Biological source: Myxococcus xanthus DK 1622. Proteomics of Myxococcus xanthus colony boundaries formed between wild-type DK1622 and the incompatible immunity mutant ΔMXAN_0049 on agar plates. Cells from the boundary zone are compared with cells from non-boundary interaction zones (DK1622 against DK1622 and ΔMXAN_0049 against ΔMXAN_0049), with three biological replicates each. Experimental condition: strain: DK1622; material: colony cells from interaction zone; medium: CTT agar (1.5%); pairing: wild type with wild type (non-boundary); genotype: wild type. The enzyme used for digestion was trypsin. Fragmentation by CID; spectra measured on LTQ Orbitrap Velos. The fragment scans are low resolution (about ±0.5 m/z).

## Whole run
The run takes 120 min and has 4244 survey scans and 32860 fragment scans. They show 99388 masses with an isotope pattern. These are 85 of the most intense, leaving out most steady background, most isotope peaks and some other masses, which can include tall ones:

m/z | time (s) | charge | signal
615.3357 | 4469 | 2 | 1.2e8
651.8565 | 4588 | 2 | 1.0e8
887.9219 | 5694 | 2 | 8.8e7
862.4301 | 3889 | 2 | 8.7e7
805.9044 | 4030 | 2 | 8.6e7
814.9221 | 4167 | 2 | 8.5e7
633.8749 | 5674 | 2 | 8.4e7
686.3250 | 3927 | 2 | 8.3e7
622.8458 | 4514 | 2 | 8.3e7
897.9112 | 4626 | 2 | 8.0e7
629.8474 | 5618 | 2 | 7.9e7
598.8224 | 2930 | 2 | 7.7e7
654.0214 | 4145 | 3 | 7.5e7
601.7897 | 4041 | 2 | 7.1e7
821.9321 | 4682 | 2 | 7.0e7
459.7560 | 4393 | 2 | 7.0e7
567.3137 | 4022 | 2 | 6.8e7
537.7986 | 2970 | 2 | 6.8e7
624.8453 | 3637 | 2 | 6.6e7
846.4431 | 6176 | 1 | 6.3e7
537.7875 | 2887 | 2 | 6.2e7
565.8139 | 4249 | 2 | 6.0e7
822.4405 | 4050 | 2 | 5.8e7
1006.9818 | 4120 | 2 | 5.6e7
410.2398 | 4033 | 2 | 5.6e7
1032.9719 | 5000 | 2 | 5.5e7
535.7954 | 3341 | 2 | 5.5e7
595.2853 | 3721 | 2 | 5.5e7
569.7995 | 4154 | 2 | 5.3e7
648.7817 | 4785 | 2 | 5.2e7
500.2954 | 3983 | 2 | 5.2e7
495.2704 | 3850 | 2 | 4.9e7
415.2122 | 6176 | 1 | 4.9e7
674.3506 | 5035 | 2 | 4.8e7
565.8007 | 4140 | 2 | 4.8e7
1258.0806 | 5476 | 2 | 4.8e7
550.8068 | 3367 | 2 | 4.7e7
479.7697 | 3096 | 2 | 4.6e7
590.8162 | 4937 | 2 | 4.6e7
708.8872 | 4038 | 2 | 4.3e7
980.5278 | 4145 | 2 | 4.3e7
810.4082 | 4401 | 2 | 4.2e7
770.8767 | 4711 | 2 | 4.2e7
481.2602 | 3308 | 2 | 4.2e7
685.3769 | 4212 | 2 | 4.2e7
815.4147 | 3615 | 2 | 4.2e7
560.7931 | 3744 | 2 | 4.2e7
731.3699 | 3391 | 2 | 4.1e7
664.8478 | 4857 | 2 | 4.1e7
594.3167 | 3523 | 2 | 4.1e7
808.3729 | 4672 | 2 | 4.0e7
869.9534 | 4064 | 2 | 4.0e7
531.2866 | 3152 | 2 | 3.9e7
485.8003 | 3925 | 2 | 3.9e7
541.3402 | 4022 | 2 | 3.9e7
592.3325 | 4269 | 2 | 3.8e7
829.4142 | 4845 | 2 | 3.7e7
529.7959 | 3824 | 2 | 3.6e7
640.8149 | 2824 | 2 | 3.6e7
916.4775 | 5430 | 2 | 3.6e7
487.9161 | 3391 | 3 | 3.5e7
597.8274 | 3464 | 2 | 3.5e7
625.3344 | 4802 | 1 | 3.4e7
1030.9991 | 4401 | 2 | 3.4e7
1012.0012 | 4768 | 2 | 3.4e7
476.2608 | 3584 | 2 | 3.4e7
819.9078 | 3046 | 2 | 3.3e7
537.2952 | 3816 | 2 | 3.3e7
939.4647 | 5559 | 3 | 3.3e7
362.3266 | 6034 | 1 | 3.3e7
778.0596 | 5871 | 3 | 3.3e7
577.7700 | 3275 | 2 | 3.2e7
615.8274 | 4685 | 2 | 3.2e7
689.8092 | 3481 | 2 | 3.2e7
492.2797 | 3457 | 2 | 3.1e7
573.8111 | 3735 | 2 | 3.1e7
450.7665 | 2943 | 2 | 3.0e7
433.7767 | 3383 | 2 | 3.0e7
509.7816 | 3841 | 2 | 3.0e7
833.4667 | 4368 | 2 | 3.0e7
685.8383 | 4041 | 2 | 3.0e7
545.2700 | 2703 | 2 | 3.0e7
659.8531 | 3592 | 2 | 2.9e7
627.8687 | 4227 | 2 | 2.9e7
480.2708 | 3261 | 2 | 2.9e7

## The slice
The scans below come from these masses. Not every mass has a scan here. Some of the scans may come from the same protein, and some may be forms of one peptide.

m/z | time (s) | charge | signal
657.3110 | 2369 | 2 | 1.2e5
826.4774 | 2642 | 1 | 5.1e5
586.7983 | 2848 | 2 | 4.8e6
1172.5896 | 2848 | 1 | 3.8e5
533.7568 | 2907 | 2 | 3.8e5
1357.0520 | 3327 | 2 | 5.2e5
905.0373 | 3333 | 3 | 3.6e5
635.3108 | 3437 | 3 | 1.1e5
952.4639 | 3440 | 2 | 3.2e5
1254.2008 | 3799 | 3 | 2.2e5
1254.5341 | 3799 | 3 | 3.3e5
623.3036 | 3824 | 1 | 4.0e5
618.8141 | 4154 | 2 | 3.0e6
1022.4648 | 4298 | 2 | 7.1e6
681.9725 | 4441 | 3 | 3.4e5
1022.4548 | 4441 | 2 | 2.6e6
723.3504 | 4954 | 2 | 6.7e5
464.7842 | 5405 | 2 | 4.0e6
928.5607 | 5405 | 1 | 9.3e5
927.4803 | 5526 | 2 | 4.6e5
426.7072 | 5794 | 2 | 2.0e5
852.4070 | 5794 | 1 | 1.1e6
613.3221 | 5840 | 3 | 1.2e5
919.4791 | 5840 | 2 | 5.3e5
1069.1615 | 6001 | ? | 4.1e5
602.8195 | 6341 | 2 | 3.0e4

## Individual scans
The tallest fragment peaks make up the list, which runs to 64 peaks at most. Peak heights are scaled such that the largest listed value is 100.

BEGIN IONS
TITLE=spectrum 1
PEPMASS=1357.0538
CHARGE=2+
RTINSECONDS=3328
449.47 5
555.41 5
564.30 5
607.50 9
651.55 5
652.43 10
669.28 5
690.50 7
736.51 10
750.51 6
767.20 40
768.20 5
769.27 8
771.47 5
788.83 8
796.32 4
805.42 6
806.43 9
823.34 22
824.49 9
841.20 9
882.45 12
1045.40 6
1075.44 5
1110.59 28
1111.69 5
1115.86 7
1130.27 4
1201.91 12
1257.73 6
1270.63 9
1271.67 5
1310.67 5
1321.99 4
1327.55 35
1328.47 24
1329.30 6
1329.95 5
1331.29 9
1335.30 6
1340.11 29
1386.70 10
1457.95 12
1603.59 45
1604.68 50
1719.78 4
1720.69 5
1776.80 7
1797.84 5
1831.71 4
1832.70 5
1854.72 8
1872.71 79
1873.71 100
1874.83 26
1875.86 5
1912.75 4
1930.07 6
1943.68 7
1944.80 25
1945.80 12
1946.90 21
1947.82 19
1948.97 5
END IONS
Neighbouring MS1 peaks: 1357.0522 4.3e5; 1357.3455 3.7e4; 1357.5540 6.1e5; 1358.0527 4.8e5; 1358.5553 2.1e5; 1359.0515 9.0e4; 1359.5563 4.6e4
Marked peaks:
  449.47 y4
  607.50 y6 +GT
  767.20 y7 +C(cam)
  882.45 y8 +D
  1045.40 y9 +Y
  1270.63 y11 +PQ
  1327.55 y12 +G
  1603.59 y14 +FE
  1872.71 y17 +PGD
  669.28 b8
  1110.59 b13
  1257.73 b14 +F
  1386.70 b15 +E
  1946.90 b20
  1310.67 y12-NH3
  1854.72 y17-H2O
  652.43 b8-NH3
  823.34 b10-H2O
  768.20 y7 13C
  1111.69 b13 13C
  1271.67 y11 13C
  1328.47 y12 13C
  1604.68 y14 13C
  1873.71 y17 13C
  1947.82 b20 13C
Likeliest peptide: PGSGANGQTAPGDFEGPQYDC(cam)GTGGC(cam)R
Estimated confidence: 99%
Close rivals: none close

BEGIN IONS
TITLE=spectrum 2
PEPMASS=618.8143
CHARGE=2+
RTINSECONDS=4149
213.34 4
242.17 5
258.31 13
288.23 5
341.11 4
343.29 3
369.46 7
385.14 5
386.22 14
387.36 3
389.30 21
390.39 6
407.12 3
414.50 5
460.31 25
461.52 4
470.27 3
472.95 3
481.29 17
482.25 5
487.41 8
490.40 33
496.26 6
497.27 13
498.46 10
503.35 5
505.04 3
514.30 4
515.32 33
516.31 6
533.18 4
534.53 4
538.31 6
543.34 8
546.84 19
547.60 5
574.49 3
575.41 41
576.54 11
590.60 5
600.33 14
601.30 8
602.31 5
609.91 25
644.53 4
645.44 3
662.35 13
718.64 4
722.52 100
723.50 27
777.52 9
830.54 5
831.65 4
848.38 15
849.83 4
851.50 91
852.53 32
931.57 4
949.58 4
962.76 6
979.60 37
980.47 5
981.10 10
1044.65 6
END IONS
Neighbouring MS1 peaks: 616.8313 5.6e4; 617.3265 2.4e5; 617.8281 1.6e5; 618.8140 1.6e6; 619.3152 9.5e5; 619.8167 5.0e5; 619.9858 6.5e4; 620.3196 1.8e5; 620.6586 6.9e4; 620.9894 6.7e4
Marked peaks:
  288.23 y2 +LR
  389.30 y3 +T
  460.31 y4 +A
  575.41 y5 +D
  722.52 y6 +F
  851.50 y7 +E
  979.60 y8 +Q
  490.40 y8++
  546.84 y9++ +L
  258.31 b3 +SGL
  386.22 b4 +Q
  515.32 b5 +E
  662.35 b6 +F
  777.52 b7 +D
  848.38 b8 +A
  949.58 b9 +T
  481.29 y8-H2O++
  497.27 b5-H2O
  931.57 b9-H2O
  1044.65 b10-H2O
  609.91 parent-H2O++
  387.36 b4 13C
  390.39 y3 13C
  516.31 b5 13C
  576.54 y5 13C
  723.50 y6 13C
  852.53 y7 13C
  980.47 y8 13C
Likeliest peptide: SGLQEFDATLR
Estimated confidence: 99%
Close rivals: none close

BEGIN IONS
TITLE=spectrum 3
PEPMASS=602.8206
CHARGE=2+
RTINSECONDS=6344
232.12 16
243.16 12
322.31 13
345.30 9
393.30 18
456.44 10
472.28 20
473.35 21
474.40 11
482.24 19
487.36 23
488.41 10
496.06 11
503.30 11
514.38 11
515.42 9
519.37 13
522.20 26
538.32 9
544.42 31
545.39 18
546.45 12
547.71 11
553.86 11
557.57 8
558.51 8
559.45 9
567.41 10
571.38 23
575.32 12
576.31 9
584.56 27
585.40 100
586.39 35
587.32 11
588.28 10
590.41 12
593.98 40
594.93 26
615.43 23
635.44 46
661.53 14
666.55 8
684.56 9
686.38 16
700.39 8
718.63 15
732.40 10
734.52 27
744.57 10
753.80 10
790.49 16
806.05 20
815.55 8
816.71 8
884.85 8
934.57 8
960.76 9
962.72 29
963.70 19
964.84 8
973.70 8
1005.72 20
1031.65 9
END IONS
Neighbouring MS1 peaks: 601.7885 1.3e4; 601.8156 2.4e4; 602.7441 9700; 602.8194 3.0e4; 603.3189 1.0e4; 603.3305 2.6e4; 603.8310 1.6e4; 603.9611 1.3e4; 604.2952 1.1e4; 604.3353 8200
Marked peaks:
  232.12 y2 +GR
  345.30 y3 +L
  473.35 y4 +Q
  544.42 y5 +A
  615.43 y6 +A
  686.38 y7 +A
  815.55 y8 +E
  962.72 y9 +F
  243.16 b2 +LE
  519.37 b4 +FE
  590.41 b5 +A
  661.53 b6 +A
  732.40 b7 +A
  973.70 b9 +QL
  593.98 parent-H2O++
  963.70 y9 13C
Likeliest peptide: LEFEAAAQLGR
Estimated confidence: 99%
Close rivals: none close

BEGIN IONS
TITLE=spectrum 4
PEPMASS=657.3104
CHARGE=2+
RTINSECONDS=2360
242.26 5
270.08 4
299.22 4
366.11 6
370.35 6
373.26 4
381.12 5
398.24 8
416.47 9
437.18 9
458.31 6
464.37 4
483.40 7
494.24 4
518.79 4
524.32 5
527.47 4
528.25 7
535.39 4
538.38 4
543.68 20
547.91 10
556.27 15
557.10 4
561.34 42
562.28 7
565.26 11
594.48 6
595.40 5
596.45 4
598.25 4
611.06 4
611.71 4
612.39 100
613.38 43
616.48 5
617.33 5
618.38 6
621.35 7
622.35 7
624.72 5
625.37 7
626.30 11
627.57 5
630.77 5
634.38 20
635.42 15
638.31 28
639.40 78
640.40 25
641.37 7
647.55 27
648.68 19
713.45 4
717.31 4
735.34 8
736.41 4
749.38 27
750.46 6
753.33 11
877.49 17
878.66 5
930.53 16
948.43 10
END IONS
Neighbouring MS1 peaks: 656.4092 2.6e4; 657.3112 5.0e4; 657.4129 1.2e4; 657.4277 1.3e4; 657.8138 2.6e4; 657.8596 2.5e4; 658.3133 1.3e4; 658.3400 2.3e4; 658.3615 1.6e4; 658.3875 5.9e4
Marked peaks:
  464.37 y4
  561.34 y5 +P
  749.38 y7 +ST
  877.49 y8 +Q
  948.43 y9 +A
  556.27 y10++ +Y
  366.11 b3 +AMY
  437.18 b4 +A
  565.26 b5 +Q
  753.33 b7 +ST
  930.53 y9-H2O
  735.34 b7-H2O
  562.28 y5 13C
  750.46 y7 13C
  878.66 y8 13C
Likeliest peptide: AMYAQSTPSTTR
Estimated confidence: 99%
Close rivals: none close

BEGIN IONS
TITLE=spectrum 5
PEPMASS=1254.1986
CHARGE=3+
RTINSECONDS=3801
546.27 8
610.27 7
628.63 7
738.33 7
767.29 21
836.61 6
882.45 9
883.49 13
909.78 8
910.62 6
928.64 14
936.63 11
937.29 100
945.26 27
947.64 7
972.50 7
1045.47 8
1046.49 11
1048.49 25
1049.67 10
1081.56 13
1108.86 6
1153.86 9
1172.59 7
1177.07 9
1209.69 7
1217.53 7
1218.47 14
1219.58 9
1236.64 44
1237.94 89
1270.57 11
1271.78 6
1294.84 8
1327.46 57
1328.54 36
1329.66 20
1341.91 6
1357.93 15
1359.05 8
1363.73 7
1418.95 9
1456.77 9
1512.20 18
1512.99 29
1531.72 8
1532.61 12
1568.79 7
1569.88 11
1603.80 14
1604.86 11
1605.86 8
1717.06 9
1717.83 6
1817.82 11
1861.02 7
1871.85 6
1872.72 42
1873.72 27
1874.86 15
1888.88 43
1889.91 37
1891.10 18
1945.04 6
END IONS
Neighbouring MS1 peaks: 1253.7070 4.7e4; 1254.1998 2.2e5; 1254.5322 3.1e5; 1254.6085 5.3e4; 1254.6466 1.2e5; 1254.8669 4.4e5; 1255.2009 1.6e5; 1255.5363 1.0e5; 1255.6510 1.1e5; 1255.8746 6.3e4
Compared with scan 1, the neutral mass is about 1047.48 Da heavier. The peaks in common include that scan's y7, y8, y9, y11, y12, y14 and y17.
Marked peaks:
  767.29 y7
  882.45 y8 +D
  1045.47 y9 +Y
  1270.57 y11 +PQ
  1327.46 y12 +G
  1603.80 y14 +FE
  1872.72 y17 +PGD
  937.29 y17++
  972.50 y18++ +A
  1172.59 y22++
  1236.64 y24++ +GA
  1512.20 y30++
  610.27 b6
  738.33 b7 +Q
  1048.49 b10 +PGR
  1531.72 b16
  1817.82 b19 +GQT
  909.78 b19++
  1888.88 b20 +A
  945.26 b20++
  1217.53 b25++
  1294.84 b27++ +GP
  1871.85 b20-NH3
  1568.79 b31-H2O++
  1049.67 b10 13C
  1328.54 y12 13C
  1604.86 y14 13C
  1873.72 y17 13C
  1889.91 b20 13C
Likeliest peptide: AYGFGNQPGRPGSGANGQTAPGDFEGPQYDC(cam)GTGGC(cam)R
Estimated confidence: 99%
Close rivals: none close

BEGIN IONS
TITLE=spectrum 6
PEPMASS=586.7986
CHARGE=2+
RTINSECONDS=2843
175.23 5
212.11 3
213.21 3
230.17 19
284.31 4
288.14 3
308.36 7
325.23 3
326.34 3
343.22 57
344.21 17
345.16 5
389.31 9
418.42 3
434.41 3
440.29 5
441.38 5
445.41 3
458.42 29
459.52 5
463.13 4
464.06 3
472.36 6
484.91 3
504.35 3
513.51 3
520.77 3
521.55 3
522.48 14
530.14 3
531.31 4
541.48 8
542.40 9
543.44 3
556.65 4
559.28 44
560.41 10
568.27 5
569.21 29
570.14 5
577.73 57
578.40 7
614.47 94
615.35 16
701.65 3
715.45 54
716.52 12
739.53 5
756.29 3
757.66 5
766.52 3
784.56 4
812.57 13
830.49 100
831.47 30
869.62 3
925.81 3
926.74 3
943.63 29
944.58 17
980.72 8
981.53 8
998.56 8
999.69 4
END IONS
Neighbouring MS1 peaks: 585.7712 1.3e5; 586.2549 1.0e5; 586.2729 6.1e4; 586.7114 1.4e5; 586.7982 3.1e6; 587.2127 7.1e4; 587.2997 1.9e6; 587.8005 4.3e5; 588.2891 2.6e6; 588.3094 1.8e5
Marked peaks:
  175.23 y1 +R
  288.14 y2 +I
  389.31 y3 +T
  614.47 y5 +PQ
  715.45 y6 +T
  830.49 y7 +D
  943.63 y8 +L
  472.36 y8++
  230.17 b2 +ND
  343.22 b3 +L
  458.42 b4 +D
  559.28 b5 +T
  998.56 b9
  812.57 y7-H2O
  212.11 b2-H2O
  213.21 b2-NH3
  325.23 b3-H2O
  326.34 b3-NH3
  440.29 b4-H2O
  981.53 b9-NH3
  531.31 a5
  577.73 parent-H2O++
  459.52 b4 13C
  560.41 b5 13C
  615.35 y5 13C
  716.52 y6 13C
  831.47 y7 13C
  944.58 y8 13C
  999.69 b9 13C
Likeliest peptide: NDLDTPQTIR
Estimated confidence: 99%
Close rivals: none close

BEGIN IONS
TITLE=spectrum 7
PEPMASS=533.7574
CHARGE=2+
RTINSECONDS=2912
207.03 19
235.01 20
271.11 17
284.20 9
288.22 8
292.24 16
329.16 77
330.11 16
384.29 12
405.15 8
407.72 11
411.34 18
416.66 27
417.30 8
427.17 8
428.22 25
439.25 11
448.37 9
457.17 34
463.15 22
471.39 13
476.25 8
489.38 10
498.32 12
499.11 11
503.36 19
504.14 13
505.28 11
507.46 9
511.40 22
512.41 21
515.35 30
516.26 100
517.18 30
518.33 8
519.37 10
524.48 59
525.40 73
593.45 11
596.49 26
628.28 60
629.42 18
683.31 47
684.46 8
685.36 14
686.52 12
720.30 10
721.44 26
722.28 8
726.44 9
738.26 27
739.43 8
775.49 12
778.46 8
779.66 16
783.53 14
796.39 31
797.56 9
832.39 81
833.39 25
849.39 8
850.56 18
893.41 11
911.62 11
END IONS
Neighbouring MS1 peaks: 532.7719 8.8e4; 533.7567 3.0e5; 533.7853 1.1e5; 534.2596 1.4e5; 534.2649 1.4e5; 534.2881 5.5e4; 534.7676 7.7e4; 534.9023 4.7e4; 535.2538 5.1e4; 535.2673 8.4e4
Marked peaks:
  329.16 y3 +PGR
  457.17 y4 +Q
  628.28 y6 +GN
  832.39 y8 +GF
  416.66 y8++
  498.32 y9++ +Y
  235.01 b2 +AY
  439.25 b4 +GF
  738.26 b7 +GNQ
  720.30 b7-H2O
  207.03 a2
  524.48 parent-H2O++
  629.42 y6 13C
  739.43 b7 13C
  833.39 y8 13C
Likeliest peptide: AYGFGNQPGR
Estimated confidence: 99%
Close rivals: none close

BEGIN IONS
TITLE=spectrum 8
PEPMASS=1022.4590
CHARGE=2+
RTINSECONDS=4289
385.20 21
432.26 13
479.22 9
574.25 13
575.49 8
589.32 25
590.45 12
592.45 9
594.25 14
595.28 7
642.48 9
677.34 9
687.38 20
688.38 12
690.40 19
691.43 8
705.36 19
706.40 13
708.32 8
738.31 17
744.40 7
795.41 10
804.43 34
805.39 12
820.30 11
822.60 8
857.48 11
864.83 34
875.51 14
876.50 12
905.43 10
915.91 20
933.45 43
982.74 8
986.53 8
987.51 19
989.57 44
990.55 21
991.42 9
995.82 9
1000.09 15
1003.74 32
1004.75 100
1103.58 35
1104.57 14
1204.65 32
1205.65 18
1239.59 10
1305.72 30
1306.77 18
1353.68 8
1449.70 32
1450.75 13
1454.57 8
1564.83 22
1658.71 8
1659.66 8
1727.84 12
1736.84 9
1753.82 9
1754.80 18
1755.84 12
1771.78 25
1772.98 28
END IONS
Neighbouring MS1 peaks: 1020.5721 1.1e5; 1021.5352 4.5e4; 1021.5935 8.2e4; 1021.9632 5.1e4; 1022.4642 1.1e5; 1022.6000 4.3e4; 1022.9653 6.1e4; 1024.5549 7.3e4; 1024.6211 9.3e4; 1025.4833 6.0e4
Marked peaks:
  385.20 y3 +IPR
  589.32 y5 +GF
  690.40 y6 +T
  804.43 y7 +N
  989.57 y9 +GQ
  1103.58 y10 +N
  1204.65 y11 +T
  1305.72 y12 +T
  1449.70 y14 +GS
  1564.83 y15 +D
  1727.84 y16 +Y
  864.83 y16++
  479.22 b3 +WEY
  594.25 b4 +D
  738.31 b6 +GS
  1239.59 b11
  1353.68 b12 +N
  1454.57 b13 +T
  1658.71 b15 +GF
  1771.78 b16 +I
  1753.82 b16-H2O
  1754.80 b16-NH3
  590.45 y5 13C
  691.43 y6 13C
  805.39 y7 13C
  990.55 y9 13C
  1104.57 y10 13C
  1205.65 y11 13C
  1306.77 y12 13C
  1450.75 y14 13C
  1659.66 b15 13C
  1755.84 b16-NH3 13C
Likeliest peptide: WEYDGSTTNGQNTGFIPR at M+1
Estimated confidence: 85%
Close rivals: none close

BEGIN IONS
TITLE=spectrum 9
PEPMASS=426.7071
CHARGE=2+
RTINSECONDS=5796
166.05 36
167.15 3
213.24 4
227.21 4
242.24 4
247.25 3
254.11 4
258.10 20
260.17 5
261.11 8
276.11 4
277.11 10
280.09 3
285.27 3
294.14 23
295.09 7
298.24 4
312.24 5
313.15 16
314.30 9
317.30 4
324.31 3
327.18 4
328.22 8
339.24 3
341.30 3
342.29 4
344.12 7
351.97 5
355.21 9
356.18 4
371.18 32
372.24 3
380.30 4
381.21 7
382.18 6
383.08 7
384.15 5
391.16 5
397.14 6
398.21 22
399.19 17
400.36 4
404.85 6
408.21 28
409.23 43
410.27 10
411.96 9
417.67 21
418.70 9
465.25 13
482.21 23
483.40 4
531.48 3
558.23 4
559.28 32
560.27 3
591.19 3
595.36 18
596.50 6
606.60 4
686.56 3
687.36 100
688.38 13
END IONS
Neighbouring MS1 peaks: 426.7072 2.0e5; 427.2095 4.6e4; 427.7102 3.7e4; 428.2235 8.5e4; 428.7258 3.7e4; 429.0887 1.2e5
Marked peaks:
  166.05 y1 +F
  294.14 y2 +Q
  482.21 y4 +GM
  595.36 y5 +L
  258.10 b2 +AW
  371.18 b3 +L
  559.28 b5 +GM
  687.36 b6 +Q
  276.11 y2-H2O
  277.11 y2-NH3
  408.21 y3-NH3
  465.25 y4-NH3
  417.67 parent-H2O++
  372.24 b3 13C
  483.40 y4 13C
  560.27 b5 13C
  596.50 y5 13C
  688.38 b6 13C
Likeliest peptide: AWLGMQF
Estimated confidence: 95%
Close rivals: none close

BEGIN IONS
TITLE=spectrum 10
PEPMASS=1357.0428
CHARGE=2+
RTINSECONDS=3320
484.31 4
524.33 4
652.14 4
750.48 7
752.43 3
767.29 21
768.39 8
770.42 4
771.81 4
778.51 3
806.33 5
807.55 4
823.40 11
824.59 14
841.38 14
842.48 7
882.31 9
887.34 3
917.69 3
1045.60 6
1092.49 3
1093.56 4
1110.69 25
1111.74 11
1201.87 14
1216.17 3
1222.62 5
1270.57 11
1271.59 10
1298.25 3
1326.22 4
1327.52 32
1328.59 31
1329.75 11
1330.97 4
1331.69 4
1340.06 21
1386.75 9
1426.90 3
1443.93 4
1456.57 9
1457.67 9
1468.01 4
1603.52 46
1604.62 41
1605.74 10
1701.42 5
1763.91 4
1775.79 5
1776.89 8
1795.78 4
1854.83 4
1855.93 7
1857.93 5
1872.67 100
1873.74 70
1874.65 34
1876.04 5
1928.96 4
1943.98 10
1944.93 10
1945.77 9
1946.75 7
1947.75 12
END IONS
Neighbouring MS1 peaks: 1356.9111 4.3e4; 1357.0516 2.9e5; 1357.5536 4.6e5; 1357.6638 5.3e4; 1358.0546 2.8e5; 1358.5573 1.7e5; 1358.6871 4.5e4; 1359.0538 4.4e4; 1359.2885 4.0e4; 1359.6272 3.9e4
The same precursor as scan 1 and at about the same time. Shared peaks include that scan's b15, y7, y8, y9, y11, y12, y14 and y17.
Marked peaks:
  767.29 y7
  882.31 y8 +D
  1045.60 y9 +Y
  1270.57 y11 +PQ
  1327.52 y12 +G
  1456.57 y13 +E
  1603.52 y14 +F
  1775.79 y16 +GD
  1872.67 y17 +P
  1943.98 y18 +A
  484.31 b6
  770.42 b9 +GQT
  841.38 b10 +A
  1110.69 b13 +PGD
  1386.75 b15 +FE
  1854.83 y17-H2O
  524.33 b7-NH3
  652.14 b8-NH3
  752.43 b9-H2O
  823.40 b10-H2O
  824.59 b10-NH3
  1092.49 b13-H2O
  1093.56 b13-NH3
  1928.96 b20-H2O
  768.39 y7 13C
  842.48 b10 13C
  1111.74 b13 13C
  1271.59 y11 13C
  1328.59 y12 13C
  1457.67 y13 13C
  1604.62 y14 13C
  1873.74 y17 13C
  1944.93 y18 13C
Likeliest peptide: PGSGANGQTAPGDFEGPQYDC(cam)GTGGC(cam)R
Estimated confidence: 90%
Close rivals: none close

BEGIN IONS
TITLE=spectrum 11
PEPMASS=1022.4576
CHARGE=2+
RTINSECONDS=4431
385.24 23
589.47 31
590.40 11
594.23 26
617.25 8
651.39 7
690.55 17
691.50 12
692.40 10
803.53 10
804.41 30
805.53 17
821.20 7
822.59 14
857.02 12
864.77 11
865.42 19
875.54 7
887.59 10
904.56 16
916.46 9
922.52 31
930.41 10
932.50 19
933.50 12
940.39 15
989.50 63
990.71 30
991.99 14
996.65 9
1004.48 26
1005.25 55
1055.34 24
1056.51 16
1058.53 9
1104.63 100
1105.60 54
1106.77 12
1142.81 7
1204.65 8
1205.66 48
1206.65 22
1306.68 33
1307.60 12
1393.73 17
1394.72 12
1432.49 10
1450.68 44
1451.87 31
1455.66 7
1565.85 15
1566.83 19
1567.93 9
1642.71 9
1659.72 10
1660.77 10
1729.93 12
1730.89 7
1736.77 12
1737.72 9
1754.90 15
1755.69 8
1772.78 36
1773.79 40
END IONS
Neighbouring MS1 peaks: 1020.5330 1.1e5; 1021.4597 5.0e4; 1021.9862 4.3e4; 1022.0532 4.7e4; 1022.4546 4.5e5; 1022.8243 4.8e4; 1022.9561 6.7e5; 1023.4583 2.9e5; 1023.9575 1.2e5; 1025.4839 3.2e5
Marked peaks:
  385.24 y3 +IPR
  589.47 y5 +GF
  690.55 y6 +T
  804.41 y7 +N
  932.50 y8 +Q
  989.50 y9 +G
  1104.63 y10 +N(deam)
  1205.66 y11 +T
  1306.68 y12 +T
  1393.73 y13 +S
  1450.68 y14 +G
  1565.85 y15 +D
  594.23 b4
  651.39 b5 +G
  940.39 b8 +STT
  1055.34 b9 +N(deam)
  1455.66 b13
  1659.72 b15 +GF
  1772.78 b16 +I
  821.20 b7-H2O
  922.52 b8-H2O
  1642.71 b15-NH3
  590.40 y5 13C
  805.53 y7 13C
  933.50 y8 13C
  1056.51 b9 13C
  1105.60 y10 13C
  1206.65 y11 13C
  1307.60 y12 13C
  1394.72 y13 13C
  1451.87 y14 13C
  1660.77 b15 13C
  1773.79 b16 13C
Likeliest peptide: WEYDGSTTN(deam)GQNTGFIPR
Estimated confidence: 98%
Close rivals: none close

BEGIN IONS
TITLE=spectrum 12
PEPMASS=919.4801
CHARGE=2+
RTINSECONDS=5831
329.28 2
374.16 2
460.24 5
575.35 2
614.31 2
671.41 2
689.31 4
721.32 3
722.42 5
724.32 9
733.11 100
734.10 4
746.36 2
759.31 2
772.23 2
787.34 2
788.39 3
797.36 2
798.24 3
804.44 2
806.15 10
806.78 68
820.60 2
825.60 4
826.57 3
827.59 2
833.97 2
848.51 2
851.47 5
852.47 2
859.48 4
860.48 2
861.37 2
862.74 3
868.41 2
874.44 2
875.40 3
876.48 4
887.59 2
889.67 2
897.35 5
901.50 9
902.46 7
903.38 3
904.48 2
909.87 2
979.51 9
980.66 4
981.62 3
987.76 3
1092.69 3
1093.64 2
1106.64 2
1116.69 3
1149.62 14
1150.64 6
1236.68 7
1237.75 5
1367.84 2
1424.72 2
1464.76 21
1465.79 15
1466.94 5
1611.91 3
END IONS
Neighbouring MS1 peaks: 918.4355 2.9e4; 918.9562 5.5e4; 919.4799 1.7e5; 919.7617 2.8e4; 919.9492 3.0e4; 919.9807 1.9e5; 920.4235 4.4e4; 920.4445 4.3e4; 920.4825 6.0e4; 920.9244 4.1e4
Against scan 2, the neutral mass is about 601.33 Da heavier. Recurring here: that scan's y4, y5, y6, y7 and y8. Shifted by that mass: that scan's b3 to 859.48 (b8 here), b5 to 1116.69 (b10 here).
Marked peaks:
  460.24 y4
  575.35 y5 +D
  722.42 y6 +F
  851.47 y7 +E
  979.51 y8 +Q
  1092.69 y9 +L
  1149.62 y10 +G
  1236.68 y11 +S
  1464.76 y13 +PM
  733.11 y13++
  1611.91 y14 +F
  806.78 y14++
  689.31 b6
  859.48 b8 +GL
  1116.69 b10 +QE
  671.41 b6-H2O
  724.32 y13-H2O++ or y13-NH3++
  852.47 y7 13C
  860.48 b8 13C
  980.66 y8 13C
  1093.64 y9 13C
  1150.64 y10 13C
  1237.75 y11 13C
  1465.79 y13 13C
Likeliest peptide: ILFPMSGLQEFDATLR
Estimated confidence: 99%
Close rivals: none close

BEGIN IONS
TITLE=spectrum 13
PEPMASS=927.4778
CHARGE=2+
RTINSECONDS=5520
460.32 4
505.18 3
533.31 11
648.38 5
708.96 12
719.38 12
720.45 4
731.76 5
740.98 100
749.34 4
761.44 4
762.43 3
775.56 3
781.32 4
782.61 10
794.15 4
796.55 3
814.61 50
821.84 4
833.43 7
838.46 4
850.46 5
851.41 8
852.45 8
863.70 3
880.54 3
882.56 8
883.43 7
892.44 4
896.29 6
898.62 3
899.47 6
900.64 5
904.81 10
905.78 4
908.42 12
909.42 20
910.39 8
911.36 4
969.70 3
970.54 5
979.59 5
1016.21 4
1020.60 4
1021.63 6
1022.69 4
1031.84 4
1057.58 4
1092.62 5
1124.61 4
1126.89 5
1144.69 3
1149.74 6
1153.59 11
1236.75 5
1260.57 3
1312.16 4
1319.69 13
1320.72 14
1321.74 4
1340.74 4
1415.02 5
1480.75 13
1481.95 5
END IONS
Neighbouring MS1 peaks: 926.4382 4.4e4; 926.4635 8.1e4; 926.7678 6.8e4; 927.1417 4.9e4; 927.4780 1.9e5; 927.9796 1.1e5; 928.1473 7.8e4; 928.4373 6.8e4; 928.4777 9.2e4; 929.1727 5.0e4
Relative to scan 12, the neutral mass is about 16.00 Da heavier. The peaks in common include scan 12's y4, y7, y8, y9, y10 and y11. Shifted by that mass, divided by the ion's charge: scan 12's y13 to 1480.75, y13++ to 740.98, y14++ to 814.61.
Marked peaks:
  460.32 y4
  851.41 y7 +EFD
  979.59 y8 +Q
  1092.62 y9 +L
  1149.74 y10 +G
  1236.75 y11 +S
  1480.75 y13 +PM(ox)
  740.98 y13++
  814.61 y14++ +F
  833.43 y7-H2O
Likeliest peptide: ILFPM(ox)SGLQEFDATLR
Estimated confidence: 98%
Close rivals: none close

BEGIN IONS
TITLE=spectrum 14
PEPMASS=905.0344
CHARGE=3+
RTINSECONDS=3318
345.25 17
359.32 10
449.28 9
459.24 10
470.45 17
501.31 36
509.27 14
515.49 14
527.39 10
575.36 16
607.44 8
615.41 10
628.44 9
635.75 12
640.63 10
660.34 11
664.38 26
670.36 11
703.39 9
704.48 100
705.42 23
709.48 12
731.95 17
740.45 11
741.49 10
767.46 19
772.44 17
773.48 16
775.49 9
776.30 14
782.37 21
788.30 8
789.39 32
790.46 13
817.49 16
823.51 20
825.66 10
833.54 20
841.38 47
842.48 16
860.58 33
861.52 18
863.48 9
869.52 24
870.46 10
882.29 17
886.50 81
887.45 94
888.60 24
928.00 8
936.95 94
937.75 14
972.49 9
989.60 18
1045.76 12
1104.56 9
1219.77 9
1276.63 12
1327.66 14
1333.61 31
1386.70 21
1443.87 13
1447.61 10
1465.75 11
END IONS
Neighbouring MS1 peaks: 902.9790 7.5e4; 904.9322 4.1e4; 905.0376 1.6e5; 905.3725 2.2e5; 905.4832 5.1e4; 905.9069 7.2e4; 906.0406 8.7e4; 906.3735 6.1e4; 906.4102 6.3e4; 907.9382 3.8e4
The same neutral mass as scan 10, at another charge and at about the same time. The peaks in common include that scan's b10, b15, y7, y8 and y12.
Marked peaks:
  449.28 y4
  607.44 y6 +GT
  767.46 y7 +C(cam)
  882.29 y8 +D
  635.75 y11++ +PQY
  1327.66 y12 +G
  664.38 y12++
  936.95 y17++
  972.49 y18++ +A
  841.38 b10
  1386.70 b15
  842.48 b10 13C
Likeliest peptide: PGSGANGQTAPGDFEGPQYDC(cam)GTGGC(cam)R
Estimated confidence: 90%
Close rivals: none close

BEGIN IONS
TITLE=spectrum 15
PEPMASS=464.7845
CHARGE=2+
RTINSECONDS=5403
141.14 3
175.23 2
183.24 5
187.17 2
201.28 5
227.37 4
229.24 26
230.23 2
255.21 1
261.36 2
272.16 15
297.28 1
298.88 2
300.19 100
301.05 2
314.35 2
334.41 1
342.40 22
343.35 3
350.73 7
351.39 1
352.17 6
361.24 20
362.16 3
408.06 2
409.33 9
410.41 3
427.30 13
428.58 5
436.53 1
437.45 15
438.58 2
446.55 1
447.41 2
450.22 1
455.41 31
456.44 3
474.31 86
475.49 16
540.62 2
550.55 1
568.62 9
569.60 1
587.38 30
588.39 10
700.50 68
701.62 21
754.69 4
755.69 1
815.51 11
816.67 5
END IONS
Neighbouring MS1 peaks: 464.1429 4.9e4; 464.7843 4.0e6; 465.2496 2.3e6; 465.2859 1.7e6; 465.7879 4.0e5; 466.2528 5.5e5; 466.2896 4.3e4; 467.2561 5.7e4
Marked peaks:
  175.23 y1 +R
  361.24 y2 +W
  474.31 y3 +L
  587.38 y4 +I
  700.50 y5 +L
  350.73 y5++
  815.51 y6 +D
  229.24 b2 +ID
  342.40 b3 +L
  455.41 b4 +I
  568.62 b5 +L
  754.69 b6 +W
  437.45 b4-H2O
  201.28 a2
  362.16 y2 13C
  438.58 b4-H2O 13C
  475.49 y3 13C
  569.60 b5 13C
  588.39 y4 13C
  701.62 y5 13C
  755.69 b6 13C
  816.67 y6 13C
Likeliest peptide: IDLILWR
Estimated confidence: 99%
Close rivals: none close

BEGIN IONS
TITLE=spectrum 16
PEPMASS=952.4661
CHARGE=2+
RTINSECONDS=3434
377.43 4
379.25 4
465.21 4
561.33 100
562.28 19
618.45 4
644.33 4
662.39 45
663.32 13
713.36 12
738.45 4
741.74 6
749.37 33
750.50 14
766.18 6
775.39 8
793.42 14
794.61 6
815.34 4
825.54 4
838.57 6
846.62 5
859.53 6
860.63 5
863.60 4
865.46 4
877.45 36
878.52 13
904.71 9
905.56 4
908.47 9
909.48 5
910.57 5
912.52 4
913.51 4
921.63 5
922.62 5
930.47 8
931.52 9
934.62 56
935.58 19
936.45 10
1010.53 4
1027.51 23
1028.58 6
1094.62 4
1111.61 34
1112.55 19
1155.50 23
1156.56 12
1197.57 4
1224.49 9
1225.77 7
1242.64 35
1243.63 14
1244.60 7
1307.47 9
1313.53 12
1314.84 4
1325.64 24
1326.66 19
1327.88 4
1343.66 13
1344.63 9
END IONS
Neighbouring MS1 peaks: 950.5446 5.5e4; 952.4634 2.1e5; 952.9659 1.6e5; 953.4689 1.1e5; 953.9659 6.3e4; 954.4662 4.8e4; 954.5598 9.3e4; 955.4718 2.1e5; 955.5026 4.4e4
Compared with scan 4, this peptide measures about 590.31 Da heavier. Recurring here: scan 4's y5, y7 and y8. Moved by the same mass: that scan's b4 to 1027.51 (b9 here), b5 to 1155.50 (b10 here), b7 to 1343.66 (b12 here).
Marked peaks:
  561.33 y5
  749.37 y7 +ST
  877.45 y8 +Q
  1111.61 y10 +YA
  1242.64 y11 +M
  1313.53 y12 +A
  846.62 y15++ +YSQ
  793.42 b7
  1027.51 b9 +YA
  1155.50 b10 +Q
  1343.66 b12 +ST
  859.53 y8-H2O
  930.47 y9-H2O
  931.52 y9-NH3
  1094.62 y10-NH3
  775.39 b7-H2O
  1010.53 b9-NH3
  1325.64 b12-H2O
  662.39 y6 or b6
  562.28 y5 13C
  750.50 y7 13C
  794.61 b7 13C
  878.52 y8 13C
  1028.58 b9 13C
  1112.55 y10 13C
  1156.56 b10 13C
  1243.63 y11 13C
  1344.63 b12 13C
Likeliest peptide: VIYSQAMYAQSTPSTTR
Estimated confidence: 99%
Close rivals: none close

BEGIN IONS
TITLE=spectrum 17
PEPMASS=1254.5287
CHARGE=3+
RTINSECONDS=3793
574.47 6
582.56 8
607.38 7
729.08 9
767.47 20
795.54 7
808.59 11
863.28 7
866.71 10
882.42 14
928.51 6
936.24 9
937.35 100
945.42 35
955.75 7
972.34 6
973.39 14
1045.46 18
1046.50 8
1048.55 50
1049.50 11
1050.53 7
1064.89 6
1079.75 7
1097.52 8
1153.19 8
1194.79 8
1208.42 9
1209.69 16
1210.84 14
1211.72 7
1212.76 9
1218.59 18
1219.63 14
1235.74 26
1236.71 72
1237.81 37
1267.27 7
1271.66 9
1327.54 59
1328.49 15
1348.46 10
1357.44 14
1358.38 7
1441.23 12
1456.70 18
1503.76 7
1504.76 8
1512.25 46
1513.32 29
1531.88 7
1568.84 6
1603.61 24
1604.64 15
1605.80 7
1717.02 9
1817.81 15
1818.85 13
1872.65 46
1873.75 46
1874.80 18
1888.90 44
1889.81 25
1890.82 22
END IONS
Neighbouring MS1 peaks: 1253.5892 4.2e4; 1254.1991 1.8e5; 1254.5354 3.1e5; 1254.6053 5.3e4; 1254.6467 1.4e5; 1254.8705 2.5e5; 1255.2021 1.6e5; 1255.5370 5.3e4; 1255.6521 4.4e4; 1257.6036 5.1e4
Marked peaks:
  607.38 y6
  767.47 y7 +C(cam)
  882.42 y8 +D
  1045.46 y9 +Y
  1327.54 y12 +GPQ
  1456.70 y13 +E
  729.08 y13++
  1603.61 y14 +F
  1872.65 y17 +PGD
  972.34 y18++ +A
  1208.42 y23++
  1236.71 y24++ +G
  1357.44 y27++ +PGS
  1512.25 y30++ +PGR
  1048.55 b10
  795.54 b17++
  945.42 b20++ +QTA
  1503.76 y30-H2O++
  1504.76 a16
  937.35 y17++ or b20-NH3++
  1271.66 b13-H2O or y25-H2O++
  1046.50 y9 13C
  1049.50 b10 13C
  1328.49 y12 13C
  1604.64 y14 13C
  1873.75 y17 13C
Likeliest peptide: AYGFGNQPGRPGSGAN(deam)GQTAPGDFEGPQYDC(cam)GTGGC(cam)R
Estimated confidence: 45%
Close rivals: AYGFGNQPGR(cit)PGSGANGQTAPGDFEGPQYDC(cam)GTGGC(cam)R [5%]; AYGFGNQPGRPGSGANGQ(deam)TAPGDFEGPQYDC(cam)GTGGC(cam)R [5%]; AYGFGN(deam)QPGRPGSGANGQTAPGDFEGPQYDC(cam)GTGGC(cam)R [5%]
Positional isomers that this scan does not fully resolve.

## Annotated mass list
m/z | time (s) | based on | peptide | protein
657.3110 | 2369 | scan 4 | AMYAQSTPSTTR | TIGR04551 family protein (Q1CZV5)
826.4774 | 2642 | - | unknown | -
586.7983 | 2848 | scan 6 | NDLDTPQTIR | TIGR04551 family protein (Q1CZV5)
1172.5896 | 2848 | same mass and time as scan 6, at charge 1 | NDLDTPQTIR | TIGR04551 family protein (Q1CZV5)
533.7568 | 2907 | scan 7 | AYGFGNQPGR | TIGR04551 family protein (Q1CZV5)
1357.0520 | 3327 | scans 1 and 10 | PGSGANGQTAPGDFEGPQYDC(cam)GTGGC(cam)R | TIGR04551 family protein (Q1CZV5)
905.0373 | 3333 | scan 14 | PGSGANGQTAPGDFEGPQYDC(cam)GTGGC(cam)R | TIGR04551 family protein (Q1CZV5)
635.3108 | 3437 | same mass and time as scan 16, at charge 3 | VIYSQAMYAQSTPSTTR | TIGR04551 family protein (Q1CZV5)
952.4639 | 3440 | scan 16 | VIYSQAMYAQSTPSTTR | TIGR04551 family protein (Q1CZV5)
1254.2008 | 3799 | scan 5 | AYGFGNQPGRPGSGANGQTAPGDFEGPQYDC(cam)GTGGC(cam)R | TIGR04551 family protein (Q1CZV5)
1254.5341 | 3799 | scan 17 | AYGFGNQPGRPGSGAN(deam)GQTAPGDFEGPQYDC(cam)GTGGC(cam)R (only a guess) | TIGR04551 family protein (Q1CZV5), if the peptide is right
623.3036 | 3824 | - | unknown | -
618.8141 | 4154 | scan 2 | SGLQEFDATLR | TIGR04551 family protein (Q1CZV5)
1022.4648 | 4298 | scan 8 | WEYDGSTTNGQNTGFIPR at M+1 | TIGR04551 family protein (Q1CZV5)
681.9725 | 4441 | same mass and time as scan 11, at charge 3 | WEYDGSTTN(deam)GQNTGFIPR | TIGR04551 family protein (Q1CZV5)
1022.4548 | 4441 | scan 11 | WEYDGSTTN(deam)GQNTGFIPR | TIGR04551 family protein (Q1CZV5)
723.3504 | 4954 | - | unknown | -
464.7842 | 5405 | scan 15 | IDLILWR | TIGR04551 family protein (Q1CZV5)
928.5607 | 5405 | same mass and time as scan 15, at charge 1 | IDLILWR | TIGR04551 family protein (Q1CZV5)
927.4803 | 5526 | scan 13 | ILFPM(ox)SGLQEFDATLR | TIGR04551 family protein (Q1CZV5)
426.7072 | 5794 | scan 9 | AWLGMQF | TIGR04551 family protein (Q1CZV5)
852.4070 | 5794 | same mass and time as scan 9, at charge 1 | AWLGMQF | TIGR04551 family protein (Q1CZV5)
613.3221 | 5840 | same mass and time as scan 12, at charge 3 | ILFPMSGLQEFDATLR | TIGR04551 family protein (Q1CZV5)
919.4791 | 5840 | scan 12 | ILFPMSGLQEFDATLR | TIGR04551 family protein (Q1CZV5)
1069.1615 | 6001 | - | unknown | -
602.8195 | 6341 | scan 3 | LEFEAAAQLGR | TIGR04551 family protein (Q1CZV5)

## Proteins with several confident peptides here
- Scans 1, 2, 3, 4, 5, 6, 7, 8, 9, 10, 11, 12, 13, 14, 15 and 16: 12 peptides of TIGR04551 family protein (MXAN_5931, Q1CZV5). These scans cover residues 408-425, 445-455, 509-545, 560-566, 596-612 and 639-671 of its 671 residues. Scan 17 may belong here too.